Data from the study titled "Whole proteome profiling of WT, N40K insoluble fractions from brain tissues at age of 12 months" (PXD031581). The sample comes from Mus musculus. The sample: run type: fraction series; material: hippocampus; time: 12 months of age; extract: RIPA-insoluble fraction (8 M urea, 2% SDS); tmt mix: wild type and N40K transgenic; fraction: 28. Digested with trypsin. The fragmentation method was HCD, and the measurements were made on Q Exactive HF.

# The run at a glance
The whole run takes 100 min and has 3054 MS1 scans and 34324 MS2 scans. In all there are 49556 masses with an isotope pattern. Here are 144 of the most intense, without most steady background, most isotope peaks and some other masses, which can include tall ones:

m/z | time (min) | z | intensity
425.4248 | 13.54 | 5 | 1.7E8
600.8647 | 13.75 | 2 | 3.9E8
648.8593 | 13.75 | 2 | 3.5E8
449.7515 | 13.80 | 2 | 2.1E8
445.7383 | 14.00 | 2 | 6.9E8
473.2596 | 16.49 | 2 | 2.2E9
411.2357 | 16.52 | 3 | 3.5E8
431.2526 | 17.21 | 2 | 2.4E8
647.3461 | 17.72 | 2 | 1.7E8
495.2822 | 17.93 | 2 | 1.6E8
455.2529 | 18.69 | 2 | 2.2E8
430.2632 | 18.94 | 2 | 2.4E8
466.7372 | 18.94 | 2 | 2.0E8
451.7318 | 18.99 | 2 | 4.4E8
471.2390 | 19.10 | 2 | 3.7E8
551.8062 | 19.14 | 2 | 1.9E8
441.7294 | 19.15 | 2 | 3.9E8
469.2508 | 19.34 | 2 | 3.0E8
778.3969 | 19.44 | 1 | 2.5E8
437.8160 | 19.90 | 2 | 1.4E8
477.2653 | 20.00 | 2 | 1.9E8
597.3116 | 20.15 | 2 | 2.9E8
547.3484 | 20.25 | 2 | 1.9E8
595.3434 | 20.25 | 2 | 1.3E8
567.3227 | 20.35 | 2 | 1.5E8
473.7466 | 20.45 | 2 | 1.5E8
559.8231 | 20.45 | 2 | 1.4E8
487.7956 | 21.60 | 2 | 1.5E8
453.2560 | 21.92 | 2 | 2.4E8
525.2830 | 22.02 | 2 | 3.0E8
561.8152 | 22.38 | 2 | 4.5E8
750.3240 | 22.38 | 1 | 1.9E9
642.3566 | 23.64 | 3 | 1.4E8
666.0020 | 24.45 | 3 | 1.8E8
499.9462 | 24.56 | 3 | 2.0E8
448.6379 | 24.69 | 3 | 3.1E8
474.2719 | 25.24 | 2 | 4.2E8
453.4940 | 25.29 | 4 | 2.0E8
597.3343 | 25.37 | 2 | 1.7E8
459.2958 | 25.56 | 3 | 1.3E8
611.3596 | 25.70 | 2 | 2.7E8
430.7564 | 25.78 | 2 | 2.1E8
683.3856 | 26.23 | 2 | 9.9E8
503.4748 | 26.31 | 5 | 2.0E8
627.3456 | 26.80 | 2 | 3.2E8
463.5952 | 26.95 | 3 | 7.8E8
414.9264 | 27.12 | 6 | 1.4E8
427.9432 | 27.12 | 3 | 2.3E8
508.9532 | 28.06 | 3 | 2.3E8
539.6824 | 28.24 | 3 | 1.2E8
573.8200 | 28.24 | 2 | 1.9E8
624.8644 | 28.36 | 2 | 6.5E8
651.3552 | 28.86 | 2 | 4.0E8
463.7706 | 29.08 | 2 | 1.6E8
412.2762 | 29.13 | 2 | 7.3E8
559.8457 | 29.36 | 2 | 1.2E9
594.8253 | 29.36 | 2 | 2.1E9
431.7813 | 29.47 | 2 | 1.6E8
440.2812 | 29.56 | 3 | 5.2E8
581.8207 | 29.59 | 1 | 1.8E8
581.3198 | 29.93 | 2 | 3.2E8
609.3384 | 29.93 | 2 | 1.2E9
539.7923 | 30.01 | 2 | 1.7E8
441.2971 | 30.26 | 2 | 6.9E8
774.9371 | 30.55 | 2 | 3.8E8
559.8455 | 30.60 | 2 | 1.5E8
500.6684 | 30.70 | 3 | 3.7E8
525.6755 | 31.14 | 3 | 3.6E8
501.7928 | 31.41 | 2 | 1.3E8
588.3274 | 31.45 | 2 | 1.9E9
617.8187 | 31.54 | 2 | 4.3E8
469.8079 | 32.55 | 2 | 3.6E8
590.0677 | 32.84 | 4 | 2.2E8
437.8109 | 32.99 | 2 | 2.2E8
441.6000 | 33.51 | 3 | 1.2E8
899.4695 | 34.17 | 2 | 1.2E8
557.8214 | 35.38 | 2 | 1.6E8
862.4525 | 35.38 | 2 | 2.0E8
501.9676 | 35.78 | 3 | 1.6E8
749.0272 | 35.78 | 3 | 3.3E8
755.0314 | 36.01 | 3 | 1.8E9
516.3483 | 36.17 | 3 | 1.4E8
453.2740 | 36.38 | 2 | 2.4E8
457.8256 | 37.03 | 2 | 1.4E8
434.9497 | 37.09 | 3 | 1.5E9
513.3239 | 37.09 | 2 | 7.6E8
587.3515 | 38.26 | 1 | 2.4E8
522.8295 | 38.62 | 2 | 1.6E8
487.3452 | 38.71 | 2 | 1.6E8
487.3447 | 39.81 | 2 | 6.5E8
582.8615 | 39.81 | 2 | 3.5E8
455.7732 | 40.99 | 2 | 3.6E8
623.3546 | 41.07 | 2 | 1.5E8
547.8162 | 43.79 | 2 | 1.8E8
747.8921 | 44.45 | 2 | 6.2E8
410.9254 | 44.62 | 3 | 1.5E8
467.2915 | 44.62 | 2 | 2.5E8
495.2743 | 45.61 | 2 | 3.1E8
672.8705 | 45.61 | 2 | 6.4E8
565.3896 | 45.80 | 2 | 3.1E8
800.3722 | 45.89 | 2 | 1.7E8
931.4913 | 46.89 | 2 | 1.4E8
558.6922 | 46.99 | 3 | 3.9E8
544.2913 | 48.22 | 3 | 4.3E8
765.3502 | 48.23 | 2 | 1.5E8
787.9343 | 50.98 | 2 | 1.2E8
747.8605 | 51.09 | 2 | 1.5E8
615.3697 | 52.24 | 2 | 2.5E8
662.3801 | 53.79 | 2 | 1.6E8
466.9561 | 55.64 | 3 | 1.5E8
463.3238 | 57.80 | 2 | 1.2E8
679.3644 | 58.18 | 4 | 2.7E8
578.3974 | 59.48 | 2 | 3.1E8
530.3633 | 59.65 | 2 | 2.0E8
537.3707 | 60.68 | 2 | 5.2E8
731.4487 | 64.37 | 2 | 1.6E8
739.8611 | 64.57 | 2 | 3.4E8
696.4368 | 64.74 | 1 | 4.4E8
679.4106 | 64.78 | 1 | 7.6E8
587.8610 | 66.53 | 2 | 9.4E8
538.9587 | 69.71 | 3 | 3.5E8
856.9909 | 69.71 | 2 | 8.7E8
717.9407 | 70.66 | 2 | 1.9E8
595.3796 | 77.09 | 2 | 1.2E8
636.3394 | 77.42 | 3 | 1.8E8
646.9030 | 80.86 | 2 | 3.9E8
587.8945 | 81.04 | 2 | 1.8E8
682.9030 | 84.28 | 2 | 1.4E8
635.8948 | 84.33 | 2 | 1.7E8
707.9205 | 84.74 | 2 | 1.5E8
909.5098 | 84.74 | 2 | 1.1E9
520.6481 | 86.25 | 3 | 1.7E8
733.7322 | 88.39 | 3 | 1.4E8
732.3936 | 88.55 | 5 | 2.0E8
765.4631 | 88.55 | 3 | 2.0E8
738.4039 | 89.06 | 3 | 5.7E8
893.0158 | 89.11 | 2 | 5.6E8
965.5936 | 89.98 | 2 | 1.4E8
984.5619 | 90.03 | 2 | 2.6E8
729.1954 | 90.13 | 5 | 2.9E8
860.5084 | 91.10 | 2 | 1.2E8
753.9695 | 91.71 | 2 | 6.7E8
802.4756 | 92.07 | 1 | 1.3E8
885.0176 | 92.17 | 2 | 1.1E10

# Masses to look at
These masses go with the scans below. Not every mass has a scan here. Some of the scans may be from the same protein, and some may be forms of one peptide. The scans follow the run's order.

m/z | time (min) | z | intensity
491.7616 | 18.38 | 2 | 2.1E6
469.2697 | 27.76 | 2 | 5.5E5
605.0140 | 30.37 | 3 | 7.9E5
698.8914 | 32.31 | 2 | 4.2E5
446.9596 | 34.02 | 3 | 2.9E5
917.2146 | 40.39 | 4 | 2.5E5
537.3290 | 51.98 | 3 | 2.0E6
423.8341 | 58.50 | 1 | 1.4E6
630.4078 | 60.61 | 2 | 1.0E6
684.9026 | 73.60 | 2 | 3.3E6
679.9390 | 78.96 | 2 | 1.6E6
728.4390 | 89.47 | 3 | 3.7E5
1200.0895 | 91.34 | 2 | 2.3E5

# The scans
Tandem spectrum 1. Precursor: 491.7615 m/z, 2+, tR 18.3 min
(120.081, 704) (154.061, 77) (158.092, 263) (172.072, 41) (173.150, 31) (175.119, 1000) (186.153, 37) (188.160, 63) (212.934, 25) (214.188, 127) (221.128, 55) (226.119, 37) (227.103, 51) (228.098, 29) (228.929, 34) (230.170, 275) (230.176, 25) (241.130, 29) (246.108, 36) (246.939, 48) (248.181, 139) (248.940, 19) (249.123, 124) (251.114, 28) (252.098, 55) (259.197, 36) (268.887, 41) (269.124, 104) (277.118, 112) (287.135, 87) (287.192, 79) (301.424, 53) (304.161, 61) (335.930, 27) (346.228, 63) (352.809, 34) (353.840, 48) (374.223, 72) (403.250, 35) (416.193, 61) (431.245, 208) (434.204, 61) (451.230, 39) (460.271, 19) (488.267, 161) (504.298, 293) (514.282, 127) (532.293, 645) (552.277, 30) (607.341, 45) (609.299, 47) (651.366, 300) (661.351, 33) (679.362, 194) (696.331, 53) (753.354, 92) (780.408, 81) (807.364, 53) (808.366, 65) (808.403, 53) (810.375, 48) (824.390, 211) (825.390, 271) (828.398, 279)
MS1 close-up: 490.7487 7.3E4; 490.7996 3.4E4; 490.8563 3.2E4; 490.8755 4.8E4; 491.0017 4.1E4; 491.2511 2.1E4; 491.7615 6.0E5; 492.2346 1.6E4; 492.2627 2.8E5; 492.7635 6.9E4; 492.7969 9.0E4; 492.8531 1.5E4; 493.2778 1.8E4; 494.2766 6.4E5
Possible sequences:
* (tmt)-GSGTFER (confidence 0.99)
Fragment ions:
120.081	imm(F)
158.092	y1-NH3
175.119	y1
221.128	internal TF-CO
228.098	internal SGT-H2O
230.170	tag ion
246.108	internal SGT
249.123	internal TF
259.197	a1
277.118	internal FE
287.135	y2-NH3
287.192	b1
304.161	y2
346.228	a2
374.223	b2
403.250	a3
431.245	b3
434.204	y3-NH3
451.230	y3
504.298	a4
514.282	b4-H2O
532.293	b4
552.277	y4
609.299	y5
651.366	a5
661.351	b5-H2O
679.362	b5
696.331	y6
780.408	a6
808.403	b6

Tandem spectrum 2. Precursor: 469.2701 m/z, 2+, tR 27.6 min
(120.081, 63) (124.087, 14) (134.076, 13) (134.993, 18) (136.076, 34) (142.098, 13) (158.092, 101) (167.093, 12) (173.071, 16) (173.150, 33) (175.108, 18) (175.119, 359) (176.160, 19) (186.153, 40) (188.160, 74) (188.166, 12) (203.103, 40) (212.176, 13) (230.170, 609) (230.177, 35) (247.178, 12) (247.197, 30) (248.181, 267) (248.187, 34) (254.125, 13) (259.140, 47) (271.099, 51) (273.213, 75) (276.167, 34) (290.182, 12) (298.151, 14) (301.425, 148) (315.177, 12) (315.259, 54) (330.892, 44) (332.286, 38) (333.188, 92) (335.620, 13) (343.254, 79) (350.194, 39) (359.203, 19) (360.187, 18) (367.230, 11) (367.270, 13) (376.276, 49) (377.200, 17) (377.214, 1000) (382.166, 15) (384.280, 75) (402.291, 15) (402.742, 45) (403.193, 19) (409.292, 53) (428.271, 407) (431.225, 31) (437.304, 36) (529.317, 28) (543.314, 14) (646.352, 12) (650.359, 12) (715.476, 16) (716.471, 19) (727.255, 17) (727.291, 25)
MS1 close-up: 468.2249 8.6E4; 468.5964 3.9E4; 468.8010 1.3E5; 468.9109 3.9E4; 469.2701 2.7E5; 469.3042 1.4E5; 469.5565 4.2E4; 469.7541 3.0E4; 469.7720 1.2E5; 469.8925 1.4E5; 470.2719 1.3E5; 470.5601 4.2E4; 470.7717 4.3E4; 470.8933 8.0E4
Possible sequences: no confident match

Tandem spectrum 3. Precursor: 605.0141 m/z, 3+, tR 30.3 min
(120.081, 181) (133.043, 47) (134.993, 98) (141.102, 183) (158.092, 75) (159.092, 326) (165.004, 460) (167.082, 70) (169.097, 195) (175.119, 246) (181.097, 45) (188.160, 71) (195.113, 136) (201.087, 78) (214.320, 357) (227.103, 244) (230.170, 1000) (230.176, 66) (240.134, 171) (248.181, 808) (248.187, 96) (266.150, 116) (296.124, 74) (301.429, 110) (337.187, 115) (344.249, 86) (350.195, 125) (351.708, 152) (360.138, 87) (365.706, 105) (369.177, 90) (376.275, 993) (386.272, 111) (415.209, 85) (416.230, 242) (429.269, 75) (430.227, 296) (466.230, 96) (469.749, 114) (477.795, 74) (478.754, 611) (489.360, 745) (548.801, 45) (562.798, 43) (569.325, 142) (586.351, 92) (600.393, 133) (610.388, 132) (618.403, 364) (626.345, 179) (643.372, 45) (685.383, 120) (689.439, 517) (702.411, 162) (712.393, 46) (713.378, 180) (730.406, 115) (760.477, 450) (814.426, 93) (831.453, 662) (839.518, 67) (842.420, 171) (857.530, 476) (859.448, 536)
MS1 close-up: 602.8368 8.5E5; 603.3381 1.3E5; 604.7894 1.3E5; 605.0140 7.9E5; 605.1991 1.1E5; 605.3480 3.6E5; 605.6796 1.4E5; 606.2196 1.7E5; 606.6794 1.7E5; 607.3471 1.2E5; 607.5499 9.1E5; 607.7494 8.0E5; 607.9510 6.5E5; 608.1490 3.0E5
Possible sequences:
* (tmt)-RAEGSEPPAAELK(tmt) (confidence 0.99)
Fragment ions:
141.102	internal PA-CO
169.097	internal PA
195.113	internal PP
201.087	internal AE
227.103	internal EP
230.170	tag ion
240.134	internal PAA
266.150	internal PPA
337.187	internal PPAA
365.706	b5^2+
369.177	internal PAAE
376.275	y1
386.272	b1
429.269	y6^2+
430.227	b6^2+
466.230	internal PPAAE
469.749	b7-H2O^2+
477.795	y7^2+
478.754	b7^2+
489.360	y2
562.798	b9^2+
569.325	b3-NH3
586.351	b3
600.393	y3-H2O
618.403	y3
626.345	b4-NH3
643.372	b4
689.439	y4
702.411	a5
712.393	b5-H2O
713.378	b5-NH3
730.406	b5
760.477	y5
831.453	a6
839.518	y6-H2O
842.420	b6-NH3
857.530	y6
859.448	b6

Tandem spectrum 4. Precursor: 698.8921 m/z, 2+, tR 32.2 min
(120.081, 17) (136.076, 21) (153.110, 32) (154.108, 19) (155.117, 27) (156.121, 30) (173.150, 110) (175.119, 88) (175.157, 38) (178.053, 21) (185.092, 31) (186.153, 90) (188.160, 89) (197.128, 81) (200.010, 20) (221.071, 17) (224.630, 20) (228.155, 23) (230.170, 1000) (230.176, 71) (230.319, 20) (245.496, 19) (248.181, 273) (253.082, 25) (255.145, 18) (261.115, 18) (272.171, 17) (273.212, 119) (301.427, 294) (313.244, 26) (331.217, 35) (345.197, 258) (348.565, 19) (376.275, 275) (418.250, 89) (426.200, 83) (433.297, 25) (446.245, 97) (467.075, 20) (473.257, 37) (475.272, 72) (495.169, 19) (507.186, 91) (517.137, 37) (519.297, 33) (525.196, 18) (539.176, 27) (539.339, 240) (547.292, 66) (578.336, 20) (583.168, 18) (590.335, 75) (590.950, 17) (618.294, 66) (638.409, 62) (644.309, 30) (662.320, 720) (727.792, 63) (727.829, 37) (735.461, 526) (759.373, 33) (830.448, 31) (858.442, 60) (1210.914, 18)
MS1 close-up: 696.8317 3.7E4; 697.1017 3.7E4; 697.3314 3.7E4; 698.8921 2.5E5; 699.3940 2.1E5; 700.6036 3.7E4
Possible sequences:
* (tmt)-DTTDPVYK(tmt) (confidence 0.99)
Fragment ions:
136.076	imm(Y)
197.128	internal PV
230.170	tag ion
345.197	b1
376.275	y1
418.250	a2
446.245	b2
519.297	a3
539.339	y2
547.292	b3
638.409	y3
644.309	b4-H2O
662.320	b4
735.461	y4
759.373	b5
830.448	a6
858.442	b6

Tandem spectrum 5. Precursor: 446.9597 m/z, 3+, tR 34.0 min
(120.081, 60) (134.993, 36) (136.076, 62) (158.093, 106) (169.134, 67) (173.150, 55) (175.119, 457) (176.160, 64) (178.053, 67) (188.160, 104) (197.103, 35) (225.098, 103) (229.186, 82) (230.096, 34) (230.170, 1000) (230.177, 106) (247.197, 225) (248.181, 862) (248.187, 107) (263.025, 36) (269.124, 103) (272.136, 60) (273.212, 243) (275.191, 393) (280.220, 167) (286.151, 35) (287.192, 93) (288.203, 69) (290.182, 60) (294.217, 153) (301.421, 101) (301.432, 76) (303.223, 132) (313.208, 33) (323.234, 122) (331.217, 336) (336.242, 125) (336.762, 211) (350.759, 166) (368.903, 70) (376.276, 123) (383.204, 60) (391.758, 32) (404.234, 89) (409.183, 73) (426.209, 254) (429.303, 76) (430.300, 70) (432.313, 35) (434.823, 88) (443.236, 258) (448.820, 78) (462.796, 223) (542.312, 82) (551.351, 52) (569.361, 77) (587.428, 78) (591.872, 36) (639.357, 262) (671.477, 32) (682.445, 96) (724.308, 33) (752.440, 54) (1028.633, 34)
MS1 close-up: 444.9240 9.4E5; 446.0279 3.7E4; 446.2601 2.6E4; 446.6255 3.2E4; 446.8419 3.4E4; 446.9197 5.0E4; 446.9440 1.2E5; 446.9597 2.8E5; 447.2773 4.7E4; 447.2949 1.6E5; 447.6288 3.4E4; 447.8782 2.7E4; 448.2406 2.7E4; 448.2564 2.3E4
Possible sequences:
* (tmt)-K(tmt)IPVPGNR (confidence 0.98)
Fragment ions:
158.093	y1-NH3
175.119	y1
230.170	tag ion
269.124	internal PGN
272.136	y2-NH3
294.217	b1^2+
350.759	b2^2+
426.209	y4-NH3
443.236	y4
448.820	b4^2+
587.428	b1
639.357	y6
752.440	y7

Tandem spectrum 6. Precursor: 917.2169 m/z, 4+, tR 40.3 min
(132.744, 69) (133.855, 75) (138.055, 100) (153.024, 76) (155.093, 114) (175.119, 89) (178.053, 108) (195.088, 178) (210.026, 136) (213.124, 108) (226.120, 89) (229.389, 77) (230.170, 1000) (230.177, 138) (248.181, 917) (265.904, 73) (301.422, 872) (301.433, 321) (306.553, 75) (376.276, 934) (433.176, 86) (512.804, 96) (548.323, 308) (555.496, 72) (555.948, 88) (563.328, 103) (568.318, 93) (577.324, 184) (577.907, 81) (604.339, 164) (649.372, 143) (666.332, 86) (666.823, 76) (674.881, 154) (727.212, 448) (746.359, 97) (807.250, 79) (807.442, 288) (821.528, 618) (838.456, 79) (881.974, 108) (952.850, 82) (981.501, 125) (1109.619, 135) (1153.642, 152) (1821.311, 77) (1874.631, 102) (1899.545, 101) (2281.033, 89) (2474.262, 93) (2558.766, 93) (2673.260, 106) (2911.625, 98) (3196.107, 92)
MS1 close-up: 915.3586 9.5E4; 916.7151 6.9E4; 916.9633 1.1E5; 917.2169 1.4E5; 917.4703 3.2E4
Possible sequences:
* (tmt)-ERPPETLTPPPPYGHQPQTGSGESSGTTGDK(tmt) with an M+2 precursor (confidence 0.60)
Fragment ions:
230.170	tag ion
376.276	y1
548.323	y3
568.318	b8-H2O^2+
577.324	b8^2+
649.372	y4
807.442	y6
838.456	b5
981.501	y8
1153.642	b8

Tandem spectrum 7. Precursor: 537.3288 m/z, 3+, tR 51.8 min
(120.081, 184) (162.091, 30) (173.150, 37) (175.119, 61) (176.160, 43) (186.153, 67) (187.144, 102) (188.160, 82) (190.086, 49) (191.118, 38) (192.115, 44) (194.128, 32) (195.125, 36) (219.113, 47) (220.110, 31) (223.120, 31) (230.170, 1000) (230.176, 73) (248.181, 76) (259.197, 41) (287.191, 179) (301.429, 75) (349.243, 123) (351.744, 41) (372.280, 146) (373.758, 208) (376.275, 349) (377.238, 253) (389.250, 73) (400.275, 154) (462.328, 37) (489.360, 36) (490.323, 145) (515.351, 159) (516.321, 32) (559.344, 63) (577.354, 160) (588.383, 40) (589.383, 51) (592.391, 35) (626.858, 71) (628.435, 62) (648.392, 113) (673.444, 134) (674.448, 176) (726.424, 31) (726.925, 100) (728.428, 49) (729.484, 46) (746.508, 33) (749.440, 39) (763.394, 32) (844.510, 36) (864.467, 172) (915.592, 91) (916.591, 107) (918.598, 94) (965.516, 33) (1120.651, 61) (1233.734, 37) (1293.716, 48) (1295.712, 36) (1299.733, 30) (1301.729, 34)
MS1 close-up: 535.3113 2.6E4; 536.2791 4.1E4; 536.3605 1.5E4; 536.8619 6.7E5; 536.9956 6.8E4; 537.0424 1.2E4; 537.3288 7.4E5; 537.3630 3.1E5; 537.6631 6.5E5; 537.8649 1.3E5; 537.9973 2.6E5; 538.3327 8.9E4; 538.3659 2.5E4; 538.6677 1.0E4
Possible sequences:
* (tmt)-FISATDTIRK(tmt) (confidence 0.99)
Fragment ions:
120.081	imm(F)
230.170	tag ion
349.243	a1
373.758	y4^2+
376.275	y1
377.238	b1
462.328	a2
490.323	b2
515.351	y2-NH3
559.344	b3-H2O
577.354	b3
628.435	y3-NH3
648.392	b4
729.484	y4-NH3
746.508	y4
749.440	b5
844.510	y5-NH3
864.467	b6
965.516	b7
1120.651	y8
1233.734	y9

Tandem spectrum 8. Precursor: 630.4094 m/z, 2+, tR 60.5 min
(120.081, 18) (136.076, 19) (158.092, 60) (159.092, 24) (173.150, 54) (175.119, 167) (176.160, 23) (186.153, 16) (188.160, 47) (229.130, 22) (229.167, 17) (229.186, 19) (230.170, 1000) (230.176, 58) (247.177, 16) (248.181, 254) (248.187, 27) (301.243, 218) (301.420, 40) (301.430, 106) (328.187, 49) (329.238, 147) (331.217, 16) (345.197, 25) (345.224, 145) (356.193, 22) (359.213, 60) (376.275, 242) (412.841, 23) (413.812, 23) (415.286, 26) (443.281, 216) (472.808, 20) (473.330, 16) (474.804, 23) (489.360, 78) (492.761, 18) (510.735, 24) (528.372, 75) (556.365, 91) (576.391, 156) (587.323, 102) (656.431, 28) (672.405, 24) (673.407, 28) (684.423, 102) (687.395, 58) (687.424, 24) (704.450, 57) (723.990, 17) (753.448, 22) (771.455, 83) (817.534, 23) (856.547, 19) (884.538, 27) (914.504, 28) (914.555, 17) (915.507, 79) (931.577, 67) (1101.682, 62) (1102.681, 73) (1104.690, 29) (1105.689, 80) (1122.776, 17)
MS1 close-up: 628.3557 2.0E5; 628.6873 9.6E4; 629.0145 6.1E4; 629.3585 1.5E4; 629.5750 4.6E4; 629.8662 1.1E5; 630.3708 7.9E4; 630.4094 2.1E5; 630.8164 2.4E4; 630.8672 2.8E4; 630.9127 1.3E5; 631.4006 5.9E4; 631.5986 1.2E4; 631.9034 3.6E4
Possible sequences:
* (tmt)-VNLQSLK(tmt) (confidence 0.99)
Fragment ions:
230.170	tag ion
301.243	a1
329.238	b1
356.193	internal NLQ
376.275	y1
415.286	a2
443.281	b2
489.360	y2
528.372	a3
556.365	b3
576.391	y3
656.431	a4
684.423	b4
687.424	y4-NH3
704.450	y4
753.448	b5-H2O
771.455	b5
817.534	y5
856.547	a6
884.538	b6
914.555	y6-NH3
931.577	y6
Likely co-fragmented peptide: (tmt)-EIDVIDVAR/2 at m/z 629.87, with y1 175.119, y3 345.224, b3 587.323, y6 672.405, b6 914.504

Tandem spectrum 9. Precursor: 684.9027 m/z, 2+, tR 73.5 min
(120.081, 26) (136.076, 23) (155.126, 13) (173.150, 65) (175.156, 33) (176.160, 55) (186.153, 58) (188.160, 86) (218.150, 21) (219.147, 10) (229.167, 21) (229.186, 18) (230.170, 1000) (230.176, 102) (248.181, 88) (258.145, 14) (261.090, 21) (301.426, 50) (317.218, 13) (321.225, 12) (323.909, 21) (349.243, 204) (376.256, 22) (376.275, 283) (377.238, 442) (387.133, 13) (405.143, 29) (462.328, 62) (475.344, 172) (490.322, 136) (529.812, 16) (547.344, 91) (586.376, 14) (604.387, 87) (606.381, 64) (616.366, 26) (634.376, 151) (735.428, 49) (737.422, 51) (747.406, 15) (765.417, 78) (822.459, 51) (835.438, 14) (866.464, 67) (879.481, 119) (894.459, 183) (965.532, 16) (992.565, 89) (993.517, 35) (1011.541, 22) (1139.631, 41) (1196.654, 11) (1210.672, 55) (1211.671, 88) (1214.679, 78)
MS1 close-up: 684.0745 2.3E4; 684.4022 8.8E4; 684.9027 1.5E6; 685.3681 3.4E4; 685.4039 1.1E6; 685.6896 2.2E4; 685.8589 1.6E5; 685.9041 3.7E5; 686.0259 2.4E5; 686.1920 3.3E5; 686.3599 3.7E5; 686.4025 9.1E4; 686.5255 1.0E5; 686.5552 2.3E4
Possible sequences:
* (tmt)-FLGSMEVK(tmt) (confidence 0.99)
Fragment ions:
120.081	imm(F)
230.170	tag ion
258.145	internal LGS
261.090	internal ME
349.243	a1
376.275	y1
377.238	b1
405.143	internal GSME
462.328	a2
475.344	y2
490.322	b2
547.344	b3
586.376	y3-H2O
604.387	y3
606.381	a4
616.366	b4-H2O
634.376	b4
735.428	y4
737.422	a5
747.406	b5-H2O
765.417	b5
822.459	y5
866.464	a6
879.481	y6
894.459	b6
992.565	y7

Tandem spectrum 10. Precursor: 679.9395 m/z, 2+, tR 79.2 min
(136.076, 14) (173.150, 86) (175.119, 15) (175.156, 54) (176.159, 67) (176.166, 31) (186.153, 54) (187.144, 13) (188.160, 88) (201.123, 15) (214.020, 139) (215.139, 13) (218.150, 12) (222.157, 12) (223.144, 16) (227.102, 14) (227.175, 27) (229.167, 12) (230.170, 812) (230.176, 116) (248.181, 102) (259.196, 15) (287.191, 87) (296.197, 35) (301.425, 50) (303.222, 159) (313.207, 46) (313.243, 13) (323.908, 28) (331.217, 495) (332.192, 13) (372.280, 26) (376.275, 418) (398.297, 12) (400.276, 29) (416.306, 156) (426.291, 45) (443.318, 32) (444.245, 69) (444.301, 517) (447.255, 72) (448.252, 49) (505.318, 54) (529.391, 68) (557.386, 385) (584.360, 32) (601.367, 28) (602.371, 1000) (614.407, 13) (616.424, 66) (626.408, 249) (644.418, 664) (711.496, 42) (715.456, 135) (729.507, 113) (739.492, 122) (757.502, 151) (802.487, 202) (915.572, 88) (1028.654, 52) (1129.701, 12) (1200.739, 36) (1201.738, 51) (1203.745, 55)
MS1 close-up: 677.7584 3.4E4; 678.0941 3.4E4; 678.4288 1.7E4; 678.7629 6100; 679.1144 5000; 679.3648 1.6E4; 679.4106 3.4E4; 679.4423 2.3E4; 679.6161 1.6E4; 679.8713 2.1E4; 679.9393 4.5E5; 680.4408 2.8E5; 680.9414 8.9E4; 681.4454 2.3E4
Possible sequences:
* (tmt)-TLLSLPEK(tmt) (confidence 0.99)
Fragment ions:
201.123	internal LS
227.102	internal PE
227.175	internal LL
230.170	tag ion
303.222	a1
331.217	b1
376.275	y1
416.306	a2
426.291	b2-H2O
444.301	b2
505.318	y2
529.391	a3
557.386	b3
584.360	y3-H2O
602.371	y3
616.424	a4
626.408	b4-H2O
644.418	b4
715.456	y4
729.507	a5
739.492	b5-H2O
757.502	b5
802.487	y5
915.572	y6
1028.654	y7

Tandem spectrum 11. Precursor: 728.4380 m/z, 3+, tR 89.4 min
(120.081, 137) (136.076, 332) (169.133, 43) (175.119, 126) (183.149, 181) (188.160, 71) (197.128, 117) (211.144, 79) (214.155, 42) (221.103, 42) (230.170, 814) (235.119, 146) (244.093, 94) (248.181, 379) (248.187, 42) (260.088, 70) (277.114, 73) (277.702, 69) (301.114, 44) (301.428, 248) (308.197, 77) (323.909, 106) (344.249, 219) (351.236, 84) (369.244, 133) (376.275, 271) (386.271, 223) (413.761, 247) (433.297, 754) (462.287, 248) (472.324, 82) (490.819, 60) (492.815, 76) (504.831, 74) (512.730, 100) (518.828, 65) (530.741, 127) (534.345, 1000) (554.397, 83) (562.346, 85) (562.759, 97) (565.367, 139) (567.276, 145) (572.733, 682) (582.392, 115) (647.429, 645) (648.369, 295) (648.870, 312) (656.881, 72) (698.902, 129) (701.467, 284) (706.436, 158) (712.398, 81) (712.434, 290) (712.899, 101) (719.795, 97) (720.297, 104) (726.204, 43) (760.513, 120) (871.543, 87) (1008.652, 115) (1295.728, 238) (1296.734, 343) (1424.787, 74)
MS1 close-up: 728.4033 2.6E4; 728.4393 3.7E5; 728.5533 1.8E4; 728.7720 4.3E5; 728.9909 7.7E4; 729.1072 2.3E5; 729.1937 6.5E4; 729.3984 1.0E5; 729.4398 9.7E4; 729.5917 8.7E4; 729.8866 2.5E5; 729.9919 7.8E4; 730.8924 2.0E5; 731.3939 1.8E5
Possible sequences:
* (tmt)-RPVFPPLSGDQLLTGK(tmt) (confidence 0.99)
Fragment ions:
120.081	imm(F)
169.133	internal PV-CO
183.149	internal PL-CO
197.128	internal PV
211.144	internal PL
230.170	tag ion
244.093	internal DQ
260.088	internal SGD
301.114	internal GDQ
308.197	internal PPL
376.275	y1
386.271	b1
413.761	b5^2+
433.297	y2
462.287	b6^2+
518.828	b7^2+
534.345	y3
554.397	a3
562.346	b8^2+
565.367	b3-NH3
567.276	internal PPLSGD
582.392	b3
647.429	y4
648.369	b10^2+
648.870	b10^2+ 13C
712.398	b11^2+
712.434	b4-NH3
712.899	b11^2+ 13C
760.513	y5
871.543	y6-NH3
1295.728	b10
1296.734	b10 13C

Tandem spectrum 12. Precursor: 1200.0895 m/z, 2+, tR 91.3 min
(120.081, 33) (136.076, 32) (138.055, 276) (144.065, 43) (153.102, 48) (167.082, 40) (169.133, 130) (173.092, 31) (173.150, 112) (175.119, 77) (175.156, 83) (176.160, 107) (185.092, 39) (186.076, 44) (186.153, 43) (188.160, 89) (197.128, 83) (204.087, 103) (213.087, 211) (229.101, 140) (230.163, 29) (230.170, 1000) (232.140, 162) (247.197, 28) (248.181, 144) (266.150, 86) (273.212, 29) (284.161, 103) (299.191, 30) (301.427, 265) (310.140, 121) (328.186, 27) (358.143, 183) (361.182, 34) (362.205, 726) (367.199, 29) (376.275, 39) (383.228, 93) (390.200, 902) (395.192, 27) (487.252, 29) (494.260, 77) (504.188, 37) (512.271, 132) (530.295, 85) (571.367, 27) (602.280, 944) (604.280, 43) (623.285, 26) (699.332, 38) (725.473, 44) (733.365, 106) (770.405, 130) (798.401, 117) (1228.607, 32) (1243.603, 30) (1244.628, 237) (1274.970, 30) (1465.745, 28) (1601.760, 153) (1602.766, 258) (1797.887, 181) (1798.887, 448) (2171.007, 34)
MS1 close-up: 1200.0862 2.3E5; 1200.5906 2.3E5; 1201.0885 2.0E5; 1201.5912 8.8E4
Possible sequences:
* (tmt)-C(cam)PDPVPMEPSVVEVIC(cam)ERG (confidence 0.99)
Fragment ions:
167.082	internal PS-H2O
169.133	internal PV-CO
185.092	internal PS
197.128	internal PV
213.087	internal PD
229.101	internal PM
230.170	tag ion
232.140	y2
266.150	internal PSV-H2O
284.161	internal PSV
310.140	internal PDP
328.186	internal VVE
358.143	internal PME
361.182	y3
362.205	a1
383.228	internal PSVV
390.200	b1
487.252	b2
504.188	y4-NH3
512.271	internal PSVVE
602.280	b3
699.332	b4
733.365	y6
770.405	a5
798.401	b5
1244.628	y11
1601.760	y14
1602.766	y14 13C
1797.887	y16

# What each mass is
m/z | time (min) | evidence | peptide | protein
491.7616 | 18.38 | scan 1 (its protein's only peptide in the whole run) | (tmt)-GSGTFER | Hgs (rests on one peptide)
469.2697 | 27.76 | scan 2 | no label | -
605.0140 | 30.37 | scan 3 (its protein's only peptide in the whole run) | (tmt)-RAEGSEPPAAELK(tmt) | Tmem237 (rests on one peptide)
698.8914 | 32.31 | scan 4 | (tmt)-DTTDPVYK(tmt) | Rapgef6
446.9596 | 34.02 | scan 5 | (tmt)-K(tmt)IPVPGNR | Pno1
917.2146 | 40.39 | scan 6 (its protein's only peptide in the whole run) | (tmt)-ERPPETLTPPPPYGHQPQTGSGESSGTTGDK(tmt) with an M+2 precursor (uncertain) | Tgfb1i1, if the peptide is right (rests on one peptide)
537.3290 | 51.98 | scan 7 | (tmt)-FISATDTIRK(tmt) | Vps51
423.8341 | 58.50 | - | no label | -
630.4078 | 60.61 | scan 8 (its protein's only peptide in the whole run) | (tmt)-VNLQSLK(tmt) | Luzp2 (rests on one peptide)
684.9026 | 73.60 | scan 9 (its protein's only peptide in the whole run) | (tmt)-FLGSMEVK(tmt) | Appl1 (rests on one peptide)
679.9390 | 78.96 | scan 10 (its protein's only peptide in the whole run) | (tmt)-TLLSLPEK(tmt) | Ccar2 (rests on one peptide)
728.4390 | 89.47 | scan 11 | (tmt)-RPVFPPLSGDQLLTGK(tmt) | Pno1
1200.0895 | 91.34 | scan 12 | (tmt)-C(cam)PDPVPMEPSVVEVIC(cam)ERG | Vps51

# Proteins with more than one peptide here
- Scans 5 and 11: 2 peptides of RNA-binding protein PNO1 (Pno1, Q9CPS7). These scans cover residues 53-68 and 73-80 of its 248 residues.
- Scans 7 and 12: 2 peptides of Vacuolar protein sorting-associated protein 51 homolog (Vps51, Q3UVL4). These scans cover residues 115-124 and 764-782 of its 782 residues.